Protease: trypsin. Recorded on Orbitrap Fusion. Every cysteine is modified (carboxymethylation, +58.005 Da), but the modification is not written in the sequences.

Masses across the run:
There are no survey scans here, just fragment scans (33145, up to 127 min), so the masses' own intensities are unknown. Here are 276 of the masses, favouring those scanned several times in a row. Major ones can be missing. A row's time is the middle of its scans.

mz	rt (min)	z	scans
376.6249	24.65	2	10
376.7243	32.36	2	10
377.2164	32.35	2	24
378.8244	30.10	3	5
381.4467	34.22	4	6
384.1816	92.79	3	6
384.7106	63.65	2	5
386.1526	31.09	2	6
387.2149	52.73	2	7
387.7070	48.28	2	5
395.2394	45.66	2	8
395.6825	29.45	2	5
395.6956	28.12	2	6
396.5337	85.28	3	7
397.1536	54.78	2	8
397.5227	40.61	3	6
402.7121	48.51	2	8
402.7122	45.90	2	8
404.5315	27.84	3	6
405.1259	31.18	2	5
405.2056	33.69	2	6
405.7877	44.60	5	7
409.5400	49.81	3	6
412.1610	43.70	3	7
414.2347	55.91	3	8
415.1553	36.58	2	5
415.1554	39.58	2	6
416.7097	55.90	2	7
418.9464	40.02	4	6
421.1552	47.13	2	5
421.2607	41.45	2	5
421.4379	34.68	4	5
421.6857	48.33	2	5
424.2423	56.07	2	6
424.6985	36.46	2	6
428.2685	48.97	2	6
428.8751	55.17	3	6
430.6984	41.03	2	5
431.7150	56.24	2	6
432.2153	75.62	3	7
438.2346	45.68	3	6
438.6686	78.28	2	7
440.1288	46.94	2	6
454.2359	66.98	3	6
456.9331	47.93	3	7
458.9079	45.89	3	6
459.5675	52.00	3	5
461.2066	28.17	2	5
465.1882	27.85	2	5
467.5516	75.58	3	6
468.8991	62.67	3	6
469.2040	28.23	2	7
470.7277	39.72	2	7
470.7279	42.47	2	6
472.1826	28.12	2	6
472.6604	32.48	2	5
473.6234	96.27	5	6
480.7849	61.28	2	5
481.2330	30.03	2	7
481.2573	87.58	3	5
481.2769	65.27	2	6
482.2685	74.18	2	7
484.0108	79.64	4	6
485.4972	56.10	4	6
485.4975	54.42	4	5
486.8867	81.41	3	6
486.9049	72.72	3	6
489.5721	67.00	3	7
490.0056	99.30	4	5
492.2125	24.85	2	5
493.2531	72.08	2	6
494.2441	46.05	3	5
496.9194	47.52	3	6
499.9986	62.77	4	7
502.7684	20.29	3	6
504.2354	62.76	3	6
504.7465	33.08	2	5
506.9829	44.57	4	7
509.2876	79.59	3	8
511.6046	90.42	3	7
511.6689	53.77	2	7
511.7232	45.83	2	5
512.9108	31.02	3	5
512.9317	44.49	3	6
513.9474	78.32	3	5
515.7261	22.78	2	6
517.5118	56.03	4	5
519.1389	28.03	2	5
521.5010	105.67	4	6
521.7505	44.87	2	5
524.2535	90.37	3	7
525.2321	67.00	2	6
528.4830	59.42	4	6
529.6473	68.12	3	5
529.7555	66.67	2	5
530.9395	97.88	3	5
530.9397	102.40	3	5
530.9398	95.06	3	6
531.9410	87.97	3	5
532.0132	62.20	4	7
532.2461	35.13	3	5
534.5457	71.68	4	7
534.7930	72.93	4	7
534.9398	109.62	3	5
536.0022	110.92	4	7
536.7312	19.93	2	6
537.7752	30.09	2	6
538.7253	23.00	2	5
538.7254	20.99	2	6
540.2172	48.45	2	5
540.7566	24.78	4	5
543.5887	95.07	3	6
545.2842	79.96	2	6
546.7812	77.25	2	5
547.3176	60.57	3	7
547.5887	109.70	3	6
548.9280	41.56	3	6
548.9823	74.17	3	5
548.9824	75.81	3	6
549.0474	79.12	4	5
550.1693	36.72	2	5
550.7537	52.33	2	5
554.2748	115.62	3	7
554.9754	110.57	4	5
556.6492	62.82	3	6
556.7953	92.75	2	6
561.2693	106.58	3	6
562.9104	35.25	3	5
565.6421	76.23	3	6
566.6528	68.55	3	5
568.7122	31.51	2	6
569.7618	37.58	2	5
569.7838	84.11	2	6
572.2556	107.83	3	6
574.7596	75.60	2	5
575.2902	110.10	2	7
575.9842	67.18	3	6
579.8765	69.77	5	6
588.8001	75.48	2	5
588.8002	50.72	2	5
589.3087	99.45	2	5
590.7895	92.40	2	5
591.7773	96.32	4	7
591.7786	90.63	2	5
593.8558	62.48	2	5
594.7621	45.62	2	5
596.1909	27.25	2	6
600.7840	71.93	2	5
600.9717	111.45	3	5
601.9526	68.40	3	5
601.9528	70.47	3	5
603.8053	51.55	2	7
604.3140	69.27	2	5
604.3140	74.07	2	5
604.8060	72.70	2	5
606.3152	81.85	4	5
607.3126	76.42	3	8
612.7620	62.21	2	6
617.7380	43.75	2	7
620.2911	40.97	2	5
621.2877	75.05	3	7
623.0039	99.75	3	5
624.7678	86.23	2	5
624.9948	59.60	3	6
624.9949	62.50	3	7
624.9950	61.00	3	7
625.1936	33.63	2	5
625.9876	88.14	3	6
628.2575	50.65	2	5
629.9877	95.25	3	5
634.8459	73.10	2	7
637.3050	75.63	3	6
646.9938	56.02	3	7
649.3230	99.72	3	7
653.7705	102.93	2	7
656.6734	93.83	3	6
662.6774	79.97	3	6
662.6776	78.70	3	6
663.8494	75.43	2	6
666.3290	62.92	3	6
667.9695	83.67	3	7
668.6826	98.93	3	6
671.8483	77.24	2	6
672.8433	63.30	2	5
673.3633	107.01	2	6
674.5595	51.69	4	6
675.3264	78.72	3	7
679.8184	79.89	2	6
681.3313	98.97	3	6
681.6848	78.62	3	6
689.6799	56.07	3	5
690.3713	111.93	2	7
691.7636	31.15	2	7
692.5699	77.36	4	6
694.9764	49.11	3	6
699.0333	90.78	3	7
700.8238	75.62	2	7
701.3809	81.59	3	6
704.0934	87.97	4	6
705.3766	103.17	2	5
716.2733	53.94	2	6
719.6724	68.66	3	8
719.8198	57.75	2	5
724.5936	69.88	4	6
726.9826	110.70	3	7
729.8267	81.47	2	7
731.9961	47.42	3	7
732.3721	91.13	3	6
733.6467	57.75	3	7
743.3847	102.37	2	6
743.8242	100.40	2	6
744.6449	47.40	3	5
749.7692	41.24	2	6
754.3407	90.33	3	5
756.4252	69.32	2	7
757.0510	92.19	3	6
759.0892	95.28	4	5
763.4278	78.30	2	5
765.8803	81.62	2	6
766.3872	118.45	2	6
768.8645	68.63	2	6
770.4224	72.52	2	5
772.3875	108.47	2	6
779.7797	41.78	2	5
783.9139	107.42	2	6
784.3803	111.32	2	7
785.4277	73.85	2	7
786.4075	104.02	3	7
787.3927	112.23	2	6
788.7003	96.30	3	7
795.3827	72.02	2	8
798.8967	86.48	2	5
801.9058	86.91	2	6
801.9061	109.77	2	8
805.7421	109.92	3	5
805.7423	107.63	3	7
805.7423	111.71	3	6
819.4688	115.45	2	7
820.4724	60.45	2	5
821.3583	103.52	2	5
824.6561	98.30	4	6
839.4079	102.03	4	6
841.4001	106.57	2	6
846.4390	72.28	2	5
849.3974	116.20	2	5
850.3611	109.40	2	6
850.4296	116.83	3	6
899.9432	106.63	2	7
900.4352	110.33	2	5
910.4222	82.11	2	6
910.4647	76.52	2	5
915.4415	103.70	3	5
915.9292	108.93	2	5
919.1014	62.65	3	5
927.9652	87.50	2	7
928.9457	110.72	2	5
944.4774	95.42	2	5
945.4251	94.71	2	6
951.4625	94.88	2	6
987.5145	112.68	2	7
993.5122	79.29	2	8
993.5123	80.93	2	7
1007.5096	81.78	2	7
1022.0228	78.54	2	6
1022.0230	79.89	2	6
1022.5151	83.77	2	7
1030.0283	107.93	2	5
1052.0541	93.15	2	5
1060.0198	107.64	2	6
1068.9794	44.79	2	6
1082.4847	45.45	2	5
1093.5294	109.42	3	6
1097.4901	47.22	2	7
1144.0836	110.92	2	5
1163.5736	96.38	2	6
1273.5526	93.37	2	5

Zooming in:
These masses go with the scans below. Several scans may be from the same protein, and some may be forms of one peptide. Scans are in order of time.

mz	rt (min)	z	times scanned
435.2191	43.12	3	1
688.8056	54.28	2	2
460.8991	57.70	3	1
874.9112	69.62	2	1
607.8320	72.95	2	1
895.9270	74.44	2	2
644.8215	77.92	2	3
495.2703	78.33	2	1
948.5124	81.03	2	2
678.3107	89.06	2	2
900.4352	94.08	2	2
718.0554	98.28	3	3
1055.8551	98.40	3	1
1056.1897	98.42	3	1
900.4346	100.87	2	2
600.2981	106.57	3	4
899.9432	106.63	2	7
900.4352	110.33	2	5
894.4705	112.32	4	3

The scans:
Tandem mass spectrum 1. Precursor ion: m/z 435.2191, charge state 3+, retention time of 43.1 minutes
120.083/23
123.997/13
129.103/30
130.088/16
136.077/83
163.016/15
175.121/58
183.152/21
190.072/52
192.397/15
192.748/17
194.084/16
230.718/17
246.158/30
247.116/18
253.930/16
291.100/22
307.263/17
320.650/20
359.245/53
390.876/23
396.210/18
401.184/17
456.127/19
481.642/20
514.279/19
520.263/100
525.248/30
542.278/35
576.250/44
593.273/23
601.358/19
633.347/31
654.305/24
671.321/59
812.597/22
Sequence: QRQEELCLAR
Certainty: almost certain
Interpreted peaks:
- y1, 175.121
- y2, 246.158
- y3, 359.245
- y4, 520.263
- y5, 633.347
- b4, 542.278
- b5, 671.321
- b3-NH3, 396.210
- b4-NH3, 525.248
- a4, 514.279

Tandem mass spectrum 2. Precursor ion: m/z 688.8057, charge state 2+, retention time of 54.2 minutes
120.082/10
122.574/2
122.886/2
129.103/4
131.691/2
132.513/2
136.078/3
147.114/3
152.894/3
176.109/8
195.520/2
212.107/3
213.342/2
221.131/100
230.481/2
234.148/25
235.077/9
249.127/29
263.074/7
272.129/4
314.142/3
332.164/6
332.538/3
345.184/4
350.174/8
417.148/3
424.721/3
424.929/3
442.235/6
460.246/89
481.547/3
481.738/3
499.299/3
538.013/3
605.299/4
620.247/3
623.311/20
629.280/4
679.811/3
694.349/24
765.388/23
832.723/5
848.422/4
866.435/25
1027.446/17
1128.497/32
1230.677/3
Sequence: TFTCTAAYPESK
Certainty: almost certain
Interpreted peaks:
- y1, 147.114
- y2, 234.148
- y4, 460.246
- y5, 623.311
- y6, 694.349
- y7, 765.388
- y8, 866.435
- y9, 1027.446
- y10, 1128.497
- b2, 249.127
- b3, 350.174
- y1-H2O, 129.103
- y3-H2O, 345.184
- y4-H2O, 442.235
- y5-H2O, 605.299
- y8-H2O, 848.422
- y8-H2O(2+), 424.721
- y11-H2O(2+), 629.280
- b3-H2O, 332.164
- a2, 221.131
- precursor-H2O(2+), 679.811
- TC-CO internal, 235.077
- TC internal, 263.074
- F immonium, 120.082
- Y immonium, 136.078

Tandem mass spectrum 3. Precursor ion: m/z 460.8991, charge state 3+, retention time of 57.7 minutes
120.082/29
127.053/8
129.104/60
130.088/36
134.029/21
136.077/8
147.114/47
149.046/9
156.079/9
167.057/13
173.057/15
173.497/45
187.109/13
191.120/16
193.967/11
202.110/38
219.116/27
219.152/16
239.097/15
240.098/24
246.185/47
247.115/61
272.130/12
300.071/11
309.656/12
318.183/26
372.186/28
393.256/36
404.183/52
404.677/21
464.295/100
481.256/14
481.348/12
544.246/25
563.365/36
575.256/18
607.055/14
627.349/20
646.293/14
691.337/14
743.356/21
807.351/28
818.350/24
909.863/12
Sequence: CLKDGAGDVAFVK
Certainty: almost certain
Interpreted peaks:
- y1, 147.114
- y2, 246.185
- y3, 393.256
- y4, 464.295
- y5, 563.365
- b3(2+), 202.110
- b5, 575.256
- b6, 646.293
- b8, 818.350
- y1-H2O, 129.104
- y1-NH3, 130.088
- a1, 134.029
- a2, 247.115
- DG internal, 173.057
- AF-CO internal, 191.120
- AF internal, 219.116
- GDV internal, 272.130
- F immonium, 120.082

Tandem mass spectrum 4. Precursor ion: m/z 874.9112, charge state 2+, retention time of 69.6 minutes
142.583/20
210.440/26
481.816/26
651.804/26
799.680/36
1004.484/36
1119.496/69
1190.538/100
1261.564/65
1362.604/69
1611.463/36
Sequence: LSSVTAADTAVYYCAR
Certainty: highly likely
Interpreted peaks:
- y9, 1119.496
- y10, 1190.538
- y11, 1261.564
- y12, 1362.604

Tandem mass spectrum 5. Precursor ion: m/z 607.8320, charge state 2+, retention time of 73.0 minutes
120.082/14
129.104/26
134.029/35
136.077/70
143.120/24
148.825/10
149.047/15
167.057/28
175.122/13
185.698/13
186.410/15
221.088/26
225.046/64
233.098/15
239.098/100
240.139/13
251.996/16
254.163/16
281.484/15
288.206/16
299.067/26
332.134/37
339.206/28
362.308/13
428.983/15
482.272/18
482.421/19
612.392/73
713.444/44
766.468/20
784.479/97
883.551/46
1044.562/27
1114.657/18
Sequence: GLCVATPVQLR
Certainty: almost certain
Interpreted peaks:
- y1, 175.122
- y2, 288.206
- y5, 612.392
- y6, 713.444
- y7, 784.479
- y8, 883.551
- y9, 1044.562
- b3, 332.134
- y7-H2O, 766.468
- a2, 143.120

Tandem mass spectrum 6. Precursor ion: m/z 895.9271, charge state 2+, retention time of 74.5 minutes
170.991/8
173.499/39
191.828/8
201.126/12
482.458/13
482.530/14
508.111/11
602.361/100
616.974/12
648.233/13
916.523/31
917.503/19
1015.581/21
Sequence: DICEEQVNSLPGSITK
Certainty: about even
Interpreted peaks:
- y6, 602.361
- y9, 916.523
- y10, 1015.581
- a2, 201.126

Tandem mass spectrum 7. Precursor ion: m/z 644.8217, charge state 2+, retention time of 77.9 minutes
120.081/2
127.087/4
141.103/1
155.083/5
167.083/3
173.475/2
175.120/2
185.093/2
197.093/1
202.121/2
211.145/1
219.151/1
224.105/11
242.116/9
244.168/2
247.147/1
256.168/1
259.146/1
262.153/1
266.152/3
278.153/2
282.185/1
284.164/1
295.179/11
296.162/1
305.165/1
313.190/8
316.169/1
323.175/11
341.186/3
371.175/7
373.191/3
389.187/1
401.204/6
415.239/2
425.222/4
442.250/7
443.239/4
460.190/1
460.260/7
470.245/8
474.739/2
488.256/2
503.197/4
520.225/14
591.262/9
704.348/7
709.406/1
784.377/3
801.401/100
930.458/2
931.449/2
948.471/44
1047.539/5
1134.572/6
Sequence: GPSVFPLAPCSR
Certainty: almost certain
Interpreted peaks:
- y1, 175.120
- y2, 262.153
- y4, 520.225
- y5, 591.262
- y6, 704.348
- y7, 801.401
- y7(2+), 401.204
- y8, 948.471
- y8(2+), 474.739
- y9, 1047.539
- y10, 1134.572
- b2, 155.083
- b3, 242.116
- b4, 341.186
- b5, 488.256
- y4-NH3, 503.197
- y7-NH3, 784.377
- y8-H2O, 930.458
- y8-NH3, 931.449
- b3-H2O, 224.105
- b4-H2O, 323.175
- b5-H2O, 470.245
- a2, 127.087
- a4, 313.190
- a5, 460.260
- PS-H2O internal, 167.083
- PS internal, 185.093
- PL internal, 211.145
- VF-CO internal, 219.151
- VF internal, 247.147
- PSV-H2O internal, 266.152
- PLA internal, 282.185
- PSV internal, 284.164
- F immonium, 120.081

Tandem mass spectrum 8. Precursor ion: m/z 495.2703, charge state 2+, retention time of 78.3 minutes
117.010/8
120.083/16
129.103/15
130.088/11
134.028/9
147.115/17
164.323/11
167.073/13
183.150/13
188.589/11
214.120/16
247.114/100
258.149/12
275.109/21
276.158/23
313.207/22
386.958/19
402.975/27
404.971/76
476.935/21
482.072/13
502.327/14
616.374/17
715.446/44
Sequence: CLVNLIEK
Certainty: almost certain
Interpreted peaks:
- y1, 147.115
- y2, 276.158
- y4, 502.327
- y5, 616.374
- y6, 715.446
- b2, 275.109
- y1-H2O, 129.103
- y1-NH3, 130.088
- y2-H2O, 258.149
- a1, 134.028
- a2, 247.114
- VN internal, 214.120

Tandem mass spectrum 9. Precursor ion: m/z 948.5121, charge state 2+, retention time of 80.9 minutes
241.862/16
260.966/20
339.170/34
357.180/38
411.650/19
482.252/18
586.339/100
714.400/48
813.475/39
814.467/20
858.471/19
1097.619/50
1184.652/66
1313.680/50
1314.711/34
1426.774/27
Sequence: EVQLLESGGGLVQPGGSLR
Certainty: highly likely
Interpreted peaks:
- y6, 586.339
- y7, 714.400
- y8, 813.475
- y12, 1097.619
- y13, 1184.652
- y14, 1313.680
- y15, 1426.774
- b3, 357.180
- b3-H2O, 339.170

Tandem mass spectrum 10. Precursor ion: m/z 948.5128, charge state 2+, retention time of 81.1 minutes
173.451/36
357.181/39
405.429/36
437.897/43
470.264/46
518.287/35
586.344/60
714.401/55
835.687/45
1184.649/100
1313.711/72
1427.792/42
Same precursor as scan 9 and at about the same time. Recurring here: that scan's b3, y7 and y13.
Sequence: EVQLLESGGGLVQPGGSLR
Certainty: about even
Interpreted peaks:
- y7, 714.401
- y13, 1184.649
- b3, 357.181
- b4, 470.264

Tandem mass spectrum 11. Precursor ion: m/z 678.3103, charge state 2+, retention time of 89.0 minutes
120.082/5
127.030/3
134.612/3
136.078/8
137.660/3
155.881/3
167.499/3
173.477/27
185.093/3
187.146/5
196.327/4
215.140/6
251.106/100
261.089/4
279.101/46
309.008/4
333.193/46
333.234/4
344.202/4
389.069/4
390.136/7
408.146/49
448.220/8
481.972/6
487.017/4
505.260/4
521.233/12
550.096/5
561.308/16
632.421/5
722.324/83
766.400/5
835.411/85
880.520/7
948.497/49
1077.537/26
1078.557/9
Sequence: DYELLCLDGTR
Certainty: almost certain
Interpreted peaks:
- y3, 333.193
- y4, 448.220
- y5, 561.308
- y6, 722.324
- y7, 835.411
- y8, 948.497
- y9, 1077.537
- b2, 279.101
- b3, 408.146
- b4, 521.233
- b2-H2O, 261.089
- b3-H2O, 390.136
- a2, 251.106
- Y immonium, 136.078

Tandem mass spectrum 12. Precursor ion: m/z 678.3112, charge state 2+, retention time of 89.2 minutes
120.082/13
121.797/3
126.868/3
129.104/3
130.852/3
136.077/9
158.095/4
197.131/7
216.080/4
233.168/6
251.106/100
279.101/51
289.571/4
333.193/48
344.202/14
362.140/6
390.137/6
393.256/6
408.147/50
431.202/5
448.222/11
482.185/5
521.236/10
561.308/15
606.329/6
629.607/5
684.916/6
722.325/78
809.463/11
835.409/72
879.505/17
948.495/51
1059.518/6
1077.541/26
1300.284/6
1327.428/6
Same precursor as scan 11 and at about the same time. The peaks in common include scan 11's b4, y3, y4, y5, y6, y7, y8 and y9.
Sequence: DYELLCLDGTR
Certainty: almost certain
Interpreted peaks:
- y3, 333.193
- y4, 448.222
- y5, 561.308
- y6, 722.325
- y7, 835.409
- y8, 948.495
- y9, 1077.541
- b2, 279.101
- b3, 408.147
- b4, 521.236
- y1-NH3, 158.095
- b3-H2O, 390.137
- a2, 251.106
- Y immonium, 136.077

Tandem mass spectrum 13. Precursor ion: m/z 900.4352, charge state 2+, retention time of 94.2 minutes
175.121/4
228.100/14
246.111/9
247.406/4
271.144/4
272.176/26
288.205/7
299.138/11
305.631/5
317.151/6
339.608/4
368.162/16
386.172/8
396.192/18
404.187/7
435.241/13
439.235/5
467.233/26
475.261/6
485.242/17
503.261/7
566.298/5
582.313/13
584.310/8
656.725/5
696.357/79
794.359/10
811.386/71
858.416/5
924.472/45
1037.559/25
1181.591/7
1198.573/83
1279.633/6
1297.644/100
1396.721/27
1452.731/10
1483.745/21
Sequence: SGTASVVCLLN(deam)NFYPR
Certainty: highly likely
Also possible: SGTASVVCLLNN(deam)FYPR - less likely
The fragments leave the site open.
Interpreted peaks under the best match:
- y1, 175.121
- y2, 272.176
- y3, 435.241
- y4, 582.313
- y5, 696.357
- y6, 811.386
- y7, 924.472
- y8, 1037.559
- y9, 1198.573
- y10, 1297.644
- y11, 1396.721
- y12, 1483.745
- b3, 246.111
- b4, 317.151
- b5, 404.187
- y6-NH3, 794.359
- b3-H2O, 228.100
- b4-H2O, 299.138
- b5-H2O, 386.172
- b6-H2O, 485.242
- b7-H2O, 584.310
- b9-H2O, 858.416

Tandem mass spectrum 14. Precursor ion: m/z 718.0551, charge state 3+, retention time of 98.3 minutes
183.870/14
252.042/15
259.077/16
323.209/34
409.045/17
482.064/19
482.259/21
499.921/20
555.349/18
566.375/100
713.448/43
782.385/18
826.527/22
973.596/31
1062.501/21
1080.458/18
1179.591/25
Sequence: CPAPELLGGPSVFLFPPKPK
Certainty: highly likely
Interpreted peaks:
- y5, 566.375
- y6, 713.448
- y7, 826.527
- y8, 973.596
- b2, 259.077
- b7, 782.385
- b12, 1179.591
- b11-H2O, 1062.501
- PPK internal, 323.209

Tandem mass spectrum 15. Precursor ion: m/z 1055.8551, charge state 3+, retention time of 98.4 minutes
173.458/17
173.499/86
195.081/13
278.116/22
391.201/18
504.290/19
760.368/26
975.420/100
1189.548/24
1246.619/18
Sequence: YNILPEKEEFPFALGVQTLPQTCDEPK selected as M+1
Certainty: about even
Interpreted peaks:
- y8, 975.420
- y10, 1189.548
- b2, 278.116
- b3, 391.201
- b4, 504.290
- b10-NH3, 1246.619

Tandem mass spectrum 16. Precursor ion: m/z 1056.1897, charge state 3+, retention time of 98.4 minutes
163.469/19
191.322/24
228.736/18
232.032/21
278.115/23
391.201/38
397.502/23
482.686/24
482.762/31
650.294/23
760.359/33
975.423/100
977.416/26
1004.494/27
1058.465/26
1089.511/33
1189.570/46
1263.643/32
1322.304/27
Sequence: YNILPEKEEFPFALGVQTLPQTCDEPK selected as M+2
Certainty: about even
Interpreted peaks:
- y8, 975.423
- y10, 1189.570
- y19(2+), 1089.511
- b2, 278.115
- b3, 391.201
- b10, 1263.643
- y11-H2O(2+), 650.294
- PEKEEF internal, 760.359

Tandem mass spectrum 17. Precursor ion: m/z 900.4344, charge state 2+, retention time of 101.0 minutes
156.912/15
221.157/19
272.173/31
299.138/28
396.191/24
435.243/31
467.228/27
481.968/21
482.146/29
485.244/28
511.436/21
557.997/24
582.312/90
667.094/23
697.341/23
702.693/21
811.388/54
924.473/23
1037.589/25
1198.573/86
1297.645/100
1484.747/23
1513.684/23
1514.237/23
The same precursor as scan 13, but 7 min later. A modification may sit on another residue here, which would move the fragments between the two sites. Shared peaks include that scan's y2, y3, y4, y6, y7, y9 and y10.
Sequence: SGTASVVCLLNN(deam)FYPR
Certainty: almost certain
Interpreted peaks:
- y2, 272.173
- y3, 435.243
- y4, 582.312
- y5, 697.341
- y6, 811.388
- y7, 924.473
- y9, 1198.573
- y10, 1297.645
- b4-H2O, 299.138
- b6-H2O, 485.244

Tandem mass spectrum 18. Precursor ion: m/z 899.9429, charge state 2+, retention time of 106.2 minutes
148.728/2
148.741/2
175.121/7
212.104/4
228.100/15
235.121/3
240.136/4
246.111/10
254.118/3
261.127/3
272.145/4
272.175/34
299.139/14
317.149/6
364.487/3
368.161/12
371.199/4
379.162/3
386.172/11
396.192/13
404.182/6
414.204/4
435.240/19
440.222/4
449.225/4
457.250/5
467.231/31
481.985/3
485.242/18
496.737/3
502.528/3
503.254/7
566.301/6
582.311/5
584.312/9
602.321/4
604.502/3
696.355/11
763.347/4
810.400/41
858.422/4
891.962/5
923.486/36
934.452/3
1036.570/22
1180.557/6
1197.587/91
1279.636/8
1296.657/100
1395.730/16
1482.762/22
Compared with scan 17, this peptide measures about 0.98 Da lighter. Recurring here: scan 17's y2, y3 and y4. Moved by the same mass: scan 17's y5 to 696.355, y6 to 810.400, y7 to 923.486, y9 to 1197.587, y10 to 1296.657.
Sequence: SGTASVVCLLNNFYPR
Certainty: almost certain
Interpreted peaks:
- y1, 175.121
- y2, 272.175
- y3, 435.240
- y4, 582.311
- y5, 696.355
- y6, 810.400
- y7, 923.486
- y8, 1036.570
- y9, 1197.587
- y10, 1296.657
- y11, 1395.730
- y12, 1482.762
- b3, 246.111
- b4, 317.149
- b5, 404.182
- b6, 503.254
- b7, 602.321
- y9-NH3, 1180.557
- y10-NH3, 1279.636
- b3-H2O, 228.100
- b4-H2O, 299.139
- b5-H2O, 386.172
- b6-H2O, 485.242
- b7-H2O, 584.312
- YP internal, 261.127

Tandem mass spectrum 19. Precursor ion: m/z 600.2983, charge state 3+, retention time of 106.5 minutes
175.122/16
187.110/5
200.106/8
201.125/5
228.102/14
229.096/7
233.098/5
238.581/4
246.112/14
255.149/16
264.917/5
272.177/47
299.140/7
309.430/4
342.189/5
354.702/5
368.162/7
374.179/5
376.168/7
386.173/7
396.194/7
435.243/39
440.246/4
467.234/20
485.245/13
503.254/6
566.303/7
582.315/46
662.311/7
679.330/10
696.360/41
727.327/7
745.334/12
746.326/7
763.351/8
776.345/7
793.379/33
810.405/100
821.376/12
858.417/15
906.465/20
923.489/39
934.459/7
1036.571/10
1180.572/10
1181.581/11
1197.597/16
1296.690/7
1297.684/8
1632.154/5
Same neutral mass as scan 18, in a different charge state and at about the same time. The peaks in common include scan 18's y2, y3, y4, y5, y6, y7, y8 and y9.
Sequence: SGTASVVCLLNNFYPR
Certainty: almost certain
Interpreted peaks:
- y1, 175.122
- y2, 272.177
- y3, 435.243
- y4, 582.315
- y5, 696.360
- y6, 810.405
- y7, 923.489
- y8, 1036.571
- y9, 1197.597
- b3, 246.112
- b6, 503.254
- b8, 763.351
- y2-NH3, 255.149
- y5-NH3, 679.330
- y6-NH3, 793.379
- y7-NH3, 906.465
- y9-NH3, 1180.572
- b3-H2O, 228.102
- b4-H2O, 299.140
- b5-H2O, 386.173
- b6-H2O, 485.245
- b8-H2O, 745.334
- b9-H2O, 858.417
- SV internal, 187.110
- NN internal, 229.096
- VCL internal, 374.179
- NNF internal, 376.168
- y9-NH3+i, 1181.581

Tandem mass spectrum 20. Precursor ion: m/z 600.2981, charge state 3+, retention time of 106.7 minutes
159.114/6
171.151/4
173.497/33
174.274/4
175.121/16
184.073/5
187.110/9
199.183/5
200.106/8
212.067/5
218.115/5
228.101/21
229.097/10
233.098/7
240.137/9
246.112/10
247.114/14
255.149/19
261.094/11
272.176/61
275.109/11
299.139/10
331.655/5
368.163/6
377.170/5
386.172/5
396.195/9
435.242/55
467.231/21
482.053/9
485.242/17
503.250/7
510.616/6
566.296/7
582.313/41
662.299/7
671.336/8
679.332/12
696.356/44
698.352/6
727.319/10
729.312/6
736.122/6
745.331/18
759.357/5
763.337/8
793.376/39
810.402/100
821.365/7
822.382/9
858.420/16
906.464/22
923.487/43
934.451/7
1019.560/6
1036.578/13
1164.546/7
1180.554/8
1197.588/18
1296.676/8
The same precursor as scan 19 and at about the same time. Recurring here: scan 19's y2, y3, y4, y5, y6, y7, y8 and y9.
Sequence: SGTASVVCLLNNFYPR
Certainty: almost certain
Interpreted peaks:
- y1, 175.121
- y2, 272.176
- y3, 435.242
- y4, 582.313
- y5, 696.356
- y6, 810.402
- y7, 923.487
- y8, 1036.578
- y9, 1197.588
- y10, 1296.676
- b3, 246.112
- b6, 503.250
- b8, 763.337
- y2-NH3, 255.149
- y5-NH3, 679.332
- y6-NH3, 793.376
- y7-NH3, 906.464
- y8-NH3, 1019.560
- y9-NH3, 1180.554
- b3-H2O, 228.101
- b4-H2O, 299.139
- b5-H2O, 386.172
- b6-H2O, 485.242
- b8-H2O, 745.331
- b9-H2O, 858.420
- a3, 218.115
- SV-CO internal, 159.114
- SV internal, 187.110
- NN internal, 229.097
- VC-CO internal, 233.098
- CL-CO internal, 247.114
- VC internal, 261.094
- CL internal, 275.109

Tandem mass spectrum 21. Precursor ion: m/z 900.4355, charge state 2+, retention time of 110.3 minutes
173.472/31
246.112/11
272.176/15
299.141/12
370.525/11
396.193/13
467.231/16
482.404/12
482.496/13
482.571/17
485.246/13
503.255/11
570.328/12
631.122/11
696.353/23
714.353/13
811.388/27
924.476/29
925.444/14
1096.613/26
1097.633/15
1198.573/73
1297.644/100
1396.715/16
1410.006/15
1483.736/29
The same precursor as scan 13, but 16 min later. Recurring here: that scan's y2, y5, y6, y7, y9, y10, y11 and y12.
Sequence: SGTASVVCLLN(deam)NFYPR
Certainty: highly likely
Interpreted peaks:
- y2, 272.176
- y5, 696.353
- y6, 811.388
- y7, 924.476
- y9, 1198.573
- y10, 1297.644
- y11, 1396.715
- y12, 1483.736
- b3, 246.112
- b6, 503.255
- b4-H2O, 299.141
- b6-H2O, 485.246

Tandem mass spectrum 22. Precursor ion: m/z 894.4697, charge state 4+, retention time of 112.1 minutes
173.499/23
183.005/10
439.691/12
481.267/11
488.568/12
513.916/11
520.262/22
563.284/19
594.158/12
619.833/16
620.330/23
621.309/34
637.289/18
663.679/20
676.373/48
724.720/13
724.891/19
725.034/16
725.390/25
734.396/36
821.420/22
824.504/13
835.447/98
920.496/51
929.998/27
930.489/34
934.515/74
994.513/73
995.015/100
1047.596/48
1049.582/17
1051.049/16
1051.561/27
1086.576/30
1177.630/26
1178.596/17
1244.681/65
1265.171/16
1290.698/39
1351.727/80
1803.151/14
Sequence: SGNTFRPEVHLLPPPSEELALNELVTLTCLAR
Certainty: highly likely
Interpreted peaks:
- y4, 520.262
- y5, 621.309
- y6, 734.396
- y7, 835.447
- y8, 934.515
- y9, 1047.596
- y11, 1290.698
- b10(2+), 563.284
- b11(2+), 619.833
- b12, 1351.727
- b12(2+), 676.373
- b13(2+), 724.891
- b17(2+), 929.998
- b17(3+), 620.330
- b18(2+), 994.513
- b19(2+), 1051.049
- b20(2+), 1086.576
- b20(3+), 724.720
- PPPSEE internal, 637.289
- b13(2+)+i, 725.390
- b18(2+)+i, 995.015

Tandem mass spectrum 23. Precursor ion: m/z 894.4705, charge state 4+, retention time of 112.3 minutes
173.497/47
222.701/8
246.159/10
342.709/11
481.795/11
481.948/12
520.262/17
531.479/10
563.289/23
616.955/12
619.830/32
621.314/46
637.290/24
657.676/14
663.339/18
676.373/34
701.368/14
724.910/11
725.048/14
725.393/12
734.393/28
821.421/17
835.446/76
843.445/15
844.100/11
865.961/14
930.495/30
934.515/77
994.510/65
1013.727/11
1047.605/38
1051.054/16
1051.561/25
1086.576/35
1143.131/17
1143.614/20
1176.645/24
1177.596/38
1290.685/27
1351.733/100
The same precursor as scan 22 and at about the same time. Recurring here: that scan's b20(2+), y4, y5, y6, y7, y8, y9 and y11.
Sequence: SGNTFRPEVHLLPPPSEELALNELVTLTCLAR
Certainty: highly likely
Interpreted peaks:
- y2, 246.159
- y4, 520.262
- y5, 621.314
- y6, 734.393
- y7, 835.446
- y8, 934.515
- y9, 1047.605
- y10, 1176.645
- y11, 1290.685
- b10(2+), 563.289
- b11(2+), 619.830
- b12, 1351.733
- b12(2+), 676.373
- b18(2+), 994.510
- b18(3+), 663.339
- b19(2+), 1051.054
- b20(2+), 1086.576
- b21(2+), 1143.131
- b23(3+), 843.445
- PPPSEE internal, 637.290
- b19(2+)+i, 1051.561

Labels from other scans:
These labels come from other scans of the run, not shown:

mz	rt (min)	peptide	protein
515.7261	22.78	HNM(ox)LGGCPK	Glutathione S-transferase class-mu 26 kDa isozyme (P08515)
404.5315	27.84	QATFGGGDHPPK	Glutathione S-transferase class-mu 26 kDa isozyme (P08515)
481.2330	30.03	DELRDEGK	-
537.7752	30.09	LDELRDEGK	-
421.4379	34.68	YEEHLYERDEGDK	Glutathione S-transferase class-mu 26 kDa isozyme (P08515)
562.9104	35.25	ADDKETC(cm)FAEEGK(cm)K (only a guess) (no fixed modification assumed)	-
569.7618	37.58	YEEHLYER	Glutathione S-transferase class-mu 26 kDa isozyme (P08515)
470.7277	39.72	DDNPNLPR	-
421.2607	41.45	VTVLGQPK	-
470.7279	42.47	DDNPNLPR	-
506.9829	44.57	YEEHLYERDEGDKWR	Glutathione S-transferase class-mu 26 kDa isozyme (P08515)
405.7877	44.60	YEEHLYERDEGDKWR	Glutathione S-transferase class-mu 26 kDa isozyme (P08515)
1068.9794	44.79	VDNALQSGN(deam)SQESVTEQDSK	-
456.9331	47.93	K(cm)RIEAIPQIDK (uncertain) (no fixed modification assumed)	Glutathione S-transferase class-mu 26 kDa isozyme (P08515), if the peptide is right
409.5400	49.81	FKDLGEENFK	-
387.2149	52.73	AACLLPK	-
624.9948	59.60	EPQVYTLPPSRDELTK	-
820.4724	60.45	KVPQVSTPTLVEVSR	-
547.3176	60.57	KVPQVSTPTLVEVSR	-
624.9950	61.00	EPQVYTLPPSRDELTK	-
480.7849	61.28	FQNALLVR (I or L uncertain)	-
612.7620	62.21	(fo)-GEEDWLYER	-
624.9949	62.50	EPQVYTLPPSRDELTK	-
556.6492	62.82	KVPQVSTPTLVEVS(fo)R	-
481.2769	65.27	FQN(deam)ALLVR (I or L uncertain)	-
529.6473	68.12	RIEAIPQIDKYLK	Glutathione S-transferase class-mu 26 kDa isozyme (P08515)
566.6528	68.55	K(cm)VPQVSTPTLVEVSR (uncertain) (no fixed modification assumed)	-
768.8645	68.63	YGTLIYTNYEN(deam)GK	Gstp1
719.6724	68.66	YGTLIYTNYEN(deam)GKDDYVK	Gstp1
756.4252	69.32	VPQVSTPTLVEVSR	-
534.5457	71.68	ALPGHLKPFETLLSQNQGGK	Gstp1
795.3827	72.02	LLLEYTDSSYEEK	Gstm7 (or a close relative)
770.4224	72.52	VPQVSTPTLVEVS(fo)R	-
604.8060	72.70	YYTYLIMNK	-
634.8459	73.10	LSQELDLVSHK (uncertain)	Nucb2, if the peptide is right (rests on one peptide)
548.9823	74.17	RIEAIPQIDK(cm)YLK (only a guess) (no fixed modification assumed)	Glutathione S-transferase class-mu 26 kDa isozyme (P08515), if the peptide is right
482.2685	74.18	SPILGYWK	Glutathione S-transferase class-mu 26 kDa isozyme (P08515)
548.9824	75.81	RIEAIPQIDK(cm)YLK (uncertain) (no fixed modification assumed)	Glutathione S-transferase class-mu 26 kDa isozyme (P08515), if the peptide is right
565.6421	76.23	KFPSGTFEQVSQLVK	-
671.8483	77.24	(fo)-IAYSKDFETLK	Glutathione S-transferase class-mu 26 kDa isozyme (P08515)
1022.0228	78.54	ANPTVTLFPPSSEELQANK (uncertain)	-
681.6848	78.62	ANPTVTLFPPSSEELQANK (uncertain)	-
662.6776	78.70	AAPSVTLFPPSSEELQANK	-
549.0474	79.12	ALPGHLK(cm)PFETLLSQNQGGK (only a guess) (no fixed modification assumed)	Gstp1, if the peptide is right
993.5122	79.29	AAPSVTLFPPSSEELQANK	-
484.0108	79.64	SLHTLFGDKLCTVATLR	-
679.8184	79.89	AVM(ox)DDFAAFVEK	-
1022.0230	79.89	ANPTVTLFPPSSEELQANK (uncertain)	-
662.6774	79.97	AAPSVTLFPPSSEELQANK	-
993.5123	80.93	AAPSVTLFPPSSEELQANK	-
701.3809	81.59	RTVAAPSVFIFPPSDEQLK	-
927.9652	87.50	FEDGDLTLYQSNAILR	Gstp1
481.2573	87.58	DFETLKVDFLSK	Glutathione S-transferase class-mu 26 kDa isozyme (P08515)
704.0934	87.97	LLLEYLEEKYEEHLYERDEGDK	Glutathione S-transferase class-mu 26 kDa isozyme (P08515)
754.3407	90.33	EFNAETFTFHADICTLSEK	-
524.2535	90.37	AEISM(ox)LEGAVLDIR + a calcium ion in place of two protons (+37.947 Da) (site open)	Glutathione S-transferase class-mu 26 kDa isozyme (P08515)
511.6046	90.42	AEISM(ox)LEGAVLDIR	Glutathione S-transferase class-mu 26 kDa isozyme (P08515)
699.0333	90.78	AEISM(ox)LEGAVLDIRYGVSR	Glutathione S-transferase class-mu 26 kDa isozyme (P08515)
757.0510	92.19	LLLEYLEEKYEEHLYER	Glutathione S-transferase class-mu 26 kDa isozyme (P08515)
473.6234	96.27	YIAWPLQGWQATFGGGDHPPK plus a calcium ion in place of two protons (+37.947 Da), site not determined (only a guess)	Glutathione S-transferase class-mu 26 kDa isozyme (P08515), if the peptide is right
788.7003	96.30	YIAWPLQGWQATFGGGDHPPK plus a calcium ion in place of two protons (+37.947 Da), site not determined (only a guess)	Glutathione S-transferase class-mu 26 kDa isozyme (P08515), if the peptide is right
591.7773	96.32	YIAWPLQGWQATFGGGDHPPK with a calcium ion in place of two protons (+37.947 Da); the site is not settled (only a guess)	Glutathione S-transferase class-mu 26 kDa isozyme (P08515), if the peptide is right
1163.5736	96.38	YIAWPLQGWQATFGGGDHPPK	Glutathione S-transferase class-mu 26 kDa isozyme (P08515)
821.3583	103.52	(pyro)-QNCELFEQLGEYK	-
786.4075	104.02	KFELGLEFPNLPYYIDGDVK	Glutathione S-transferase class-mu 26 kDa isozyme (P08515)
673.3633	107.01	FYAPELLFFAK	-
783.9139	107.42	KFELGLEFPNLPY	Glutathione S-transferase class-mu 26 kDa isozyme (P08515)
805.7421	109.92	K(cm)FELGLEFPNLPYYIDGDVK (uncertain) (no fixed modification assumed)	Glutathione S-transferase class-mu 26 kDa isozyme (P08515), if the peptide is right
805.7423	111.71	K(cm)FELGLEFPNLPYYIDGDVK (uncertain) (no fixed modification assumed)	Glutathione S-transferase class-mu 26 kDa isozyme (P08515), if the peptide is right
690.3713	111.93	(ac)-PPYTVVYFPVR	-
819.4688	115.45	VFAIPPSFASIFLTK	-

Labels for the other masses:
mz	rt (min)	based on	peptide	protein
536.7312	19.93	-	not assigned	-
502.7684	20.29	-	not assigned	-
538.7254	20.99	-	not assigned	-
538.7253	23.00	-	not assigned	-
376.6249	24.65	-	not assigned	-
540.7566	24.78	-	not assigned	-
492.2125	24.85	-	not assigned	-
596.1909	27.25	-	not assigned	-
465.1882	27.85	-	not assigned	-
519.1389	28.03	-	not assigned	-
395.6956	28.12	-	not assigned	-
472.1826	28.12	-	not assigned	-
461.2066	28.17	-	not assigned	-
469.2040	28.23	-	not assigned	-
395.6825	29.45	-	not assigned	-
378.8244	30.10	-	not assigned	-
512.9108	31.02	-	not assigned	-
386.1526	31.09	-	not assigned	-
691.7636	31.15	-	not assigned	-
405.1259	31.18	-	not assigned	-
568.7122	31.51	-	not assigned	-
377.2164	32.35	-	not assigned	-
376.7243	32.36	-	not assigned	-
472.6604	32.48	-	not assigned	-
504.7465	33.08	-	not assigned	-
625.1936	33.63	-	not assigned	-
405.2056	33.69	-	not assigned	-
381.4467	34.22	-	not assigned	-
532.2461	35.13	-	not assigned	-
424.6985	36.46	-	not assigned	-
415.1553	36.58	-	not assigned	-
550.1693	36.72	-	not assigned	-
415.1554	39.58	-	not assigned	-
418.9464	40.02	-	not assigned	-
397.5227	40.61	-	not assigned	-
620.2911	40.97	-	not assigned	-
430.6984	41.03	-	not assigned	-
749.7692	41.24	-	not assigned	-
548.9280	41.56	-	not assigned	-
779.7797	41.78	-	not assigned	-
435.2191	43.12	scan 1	QRQEELCLAR	-
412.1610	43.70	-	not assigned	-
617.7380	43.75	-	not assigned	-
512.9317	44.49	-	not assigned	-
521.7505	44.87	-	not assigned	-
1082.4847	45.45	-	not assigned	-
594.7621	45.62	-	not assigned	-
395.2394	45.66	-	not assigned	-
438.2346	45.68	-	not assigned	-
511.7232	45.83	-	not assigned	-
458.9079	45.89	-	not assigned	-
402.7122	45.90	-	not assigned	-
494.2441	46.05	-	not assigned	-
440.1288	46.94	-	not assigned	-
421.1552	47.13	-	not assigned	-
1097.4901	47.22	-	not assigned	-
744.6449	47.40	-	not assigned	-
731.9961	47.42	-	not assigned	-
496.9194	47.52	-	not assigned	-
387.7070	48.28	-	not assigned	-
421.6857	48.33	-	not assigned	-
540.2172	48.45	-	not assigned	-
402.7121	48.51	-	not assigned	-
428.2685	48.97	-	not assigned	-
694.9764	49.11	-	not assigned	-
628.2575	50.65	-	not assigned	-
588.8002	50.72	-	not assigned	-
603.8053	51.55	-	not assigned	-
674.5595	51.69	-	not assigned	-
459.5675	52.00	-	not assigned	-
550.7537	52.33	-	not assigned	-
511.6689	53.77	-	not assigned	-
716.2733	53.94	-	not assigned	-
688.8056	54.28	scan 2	TFTCTAAYPESK	-
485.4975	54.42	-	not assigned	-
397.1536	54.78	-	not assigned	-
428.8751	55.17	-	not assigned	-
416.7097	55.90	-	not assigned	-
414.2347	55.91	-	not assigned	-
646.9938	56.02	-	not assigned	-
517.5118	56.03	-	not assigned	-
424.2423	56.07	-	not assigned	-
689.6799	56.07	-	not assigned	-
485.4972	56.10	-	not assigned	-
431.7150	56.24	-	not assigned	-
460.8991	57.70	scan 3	CLKDGAGDVAFVK	-
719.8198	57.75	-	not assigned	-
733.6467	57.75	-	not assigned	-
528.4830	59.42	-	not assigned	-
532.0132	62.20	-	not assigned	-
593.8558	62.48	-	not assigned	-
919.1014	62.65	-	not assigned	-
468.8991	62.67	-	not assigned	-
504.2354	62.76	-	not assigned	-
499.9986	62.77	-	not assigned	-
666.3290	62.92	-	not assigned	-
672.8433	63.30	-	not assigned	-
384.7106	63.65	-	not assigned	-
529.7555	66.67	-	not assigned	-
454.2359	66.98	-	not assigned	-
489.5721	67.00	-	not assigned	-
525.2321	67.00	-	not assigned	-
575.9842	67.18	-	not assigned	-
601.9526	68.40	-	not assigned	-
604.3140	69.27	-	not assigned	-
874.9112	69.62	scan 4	LSSVTAADTAVYYCAR	-
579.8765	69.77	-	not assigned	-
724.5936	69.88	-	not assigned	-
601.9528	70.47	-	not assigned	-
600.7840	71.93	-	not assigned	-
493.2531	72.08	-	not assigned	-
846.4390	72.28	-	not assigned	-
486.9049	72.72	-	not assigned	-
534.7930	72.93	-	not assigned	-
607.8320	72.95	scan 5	GLCVATPVQLR	-
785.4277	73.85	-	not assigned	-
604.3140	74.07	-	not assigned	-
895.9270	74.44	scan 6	DICEEQVNSLPGSITK (uncertain)	-
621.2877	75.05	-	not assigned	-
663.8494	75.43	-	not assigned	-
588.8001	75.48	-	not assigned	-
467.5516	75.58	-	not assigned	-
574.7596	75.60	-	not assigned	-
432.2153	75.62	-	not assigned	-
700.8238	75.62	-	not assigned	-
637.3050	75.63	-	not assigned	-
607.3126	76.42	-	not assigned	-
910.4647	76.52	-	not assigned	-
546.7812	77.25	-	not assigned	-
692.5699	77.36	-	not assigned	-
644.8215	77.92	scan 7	GPSVFPLAPCSR	-
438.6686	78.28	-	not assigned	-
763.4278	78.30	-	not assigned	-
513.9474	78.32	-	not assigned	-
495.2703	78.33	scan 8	CLVNLIEK	-
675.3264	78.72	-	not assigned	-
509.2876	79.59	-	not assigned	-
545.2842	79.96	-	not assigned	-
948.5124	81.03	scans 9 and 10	EVQLLESGGGLVQPGGSLR	-
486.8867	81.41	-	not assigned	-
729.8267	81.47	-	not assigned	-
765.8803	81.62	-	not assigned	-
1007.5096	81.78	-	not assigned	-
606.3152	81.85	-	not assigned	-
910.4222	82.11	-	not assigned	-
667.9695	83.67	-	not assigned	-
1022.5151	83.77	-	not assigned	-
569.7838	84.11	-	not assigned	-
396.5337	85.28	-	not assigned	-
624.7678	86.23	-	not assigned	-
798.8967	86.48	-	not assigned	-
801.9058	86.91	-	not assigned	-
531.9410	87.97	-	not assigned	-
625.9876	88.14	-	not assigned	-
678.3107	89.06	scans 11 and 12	DYELLCLDGTR	-
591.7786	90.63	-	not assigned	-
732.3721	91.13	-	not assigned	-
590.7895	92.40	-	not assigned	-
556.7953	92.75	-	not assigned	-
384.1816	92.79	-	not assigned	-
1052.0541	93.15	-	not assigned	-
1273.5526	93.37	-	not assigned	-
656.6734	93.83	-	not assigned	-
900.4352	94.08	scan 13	SGTASVVCLLN(deam)NFYPR (site uncertain)	-
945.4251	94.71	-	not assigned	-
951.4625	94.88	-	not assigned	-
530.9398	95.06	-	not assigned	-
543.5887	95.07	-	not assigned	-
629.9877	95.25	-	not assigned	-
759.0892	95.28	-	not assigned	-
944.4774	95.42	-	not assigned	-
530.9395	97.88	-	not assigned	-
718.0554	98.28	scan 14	CPAPELLGGPSVFLFPPKPK	-
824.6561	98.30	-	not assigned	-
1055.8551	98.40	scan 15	YNILPEKEEFPFALGVQTLPQTCDEPK selected as M+1 (uncertain)	-
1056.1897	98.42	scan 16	YNILPEKEEFPFALGVQTLPQTCDEPK selected as M+2 (uncertain)	-
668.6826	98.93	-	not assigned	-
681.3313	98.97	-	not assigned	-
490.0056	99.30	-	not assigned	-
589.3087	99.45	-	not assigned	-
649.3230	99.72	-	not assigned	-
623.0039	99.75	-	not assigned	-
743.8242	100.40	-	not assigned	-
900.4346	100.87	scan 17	SGTASVVCLLNN(deam)FYPR	-
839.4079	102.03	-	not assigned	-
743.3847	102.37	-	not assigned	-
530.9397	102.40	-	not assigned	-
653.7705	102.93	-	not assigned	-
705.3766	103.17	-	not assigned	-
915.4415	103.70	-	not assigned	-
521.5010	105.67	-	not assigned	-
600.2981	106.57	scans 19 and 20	SGTASVVCLLNNFYPR	-
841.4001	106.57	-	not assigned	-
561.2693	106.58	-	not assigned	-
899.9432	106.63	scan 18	SGTASVVCLLNNFYPR	-
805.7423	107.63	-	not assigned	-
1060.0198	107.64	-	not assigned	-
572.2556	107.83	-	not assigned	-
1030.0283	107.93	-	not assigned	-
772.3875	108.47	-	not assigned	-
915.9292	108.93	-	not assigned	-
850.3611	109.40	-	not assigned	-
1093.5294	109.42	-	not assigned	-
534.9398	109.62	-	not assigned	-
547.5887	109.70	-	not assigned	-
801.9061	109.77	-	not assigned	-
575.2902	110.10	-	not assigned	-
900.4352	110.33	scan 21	SGTASVVCLLN(deam)NFYPR	-
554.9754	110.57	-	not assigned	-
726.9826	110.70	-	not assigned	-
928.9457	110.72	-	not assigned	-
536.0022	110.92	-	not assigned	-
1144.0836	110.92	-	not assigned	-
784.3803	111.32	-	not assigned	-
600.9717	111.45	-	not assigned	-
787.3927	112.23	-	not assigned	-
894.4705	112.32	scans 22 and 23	SGNTFRPEVHLLPPPSEELALNELVTLTCLAR	-
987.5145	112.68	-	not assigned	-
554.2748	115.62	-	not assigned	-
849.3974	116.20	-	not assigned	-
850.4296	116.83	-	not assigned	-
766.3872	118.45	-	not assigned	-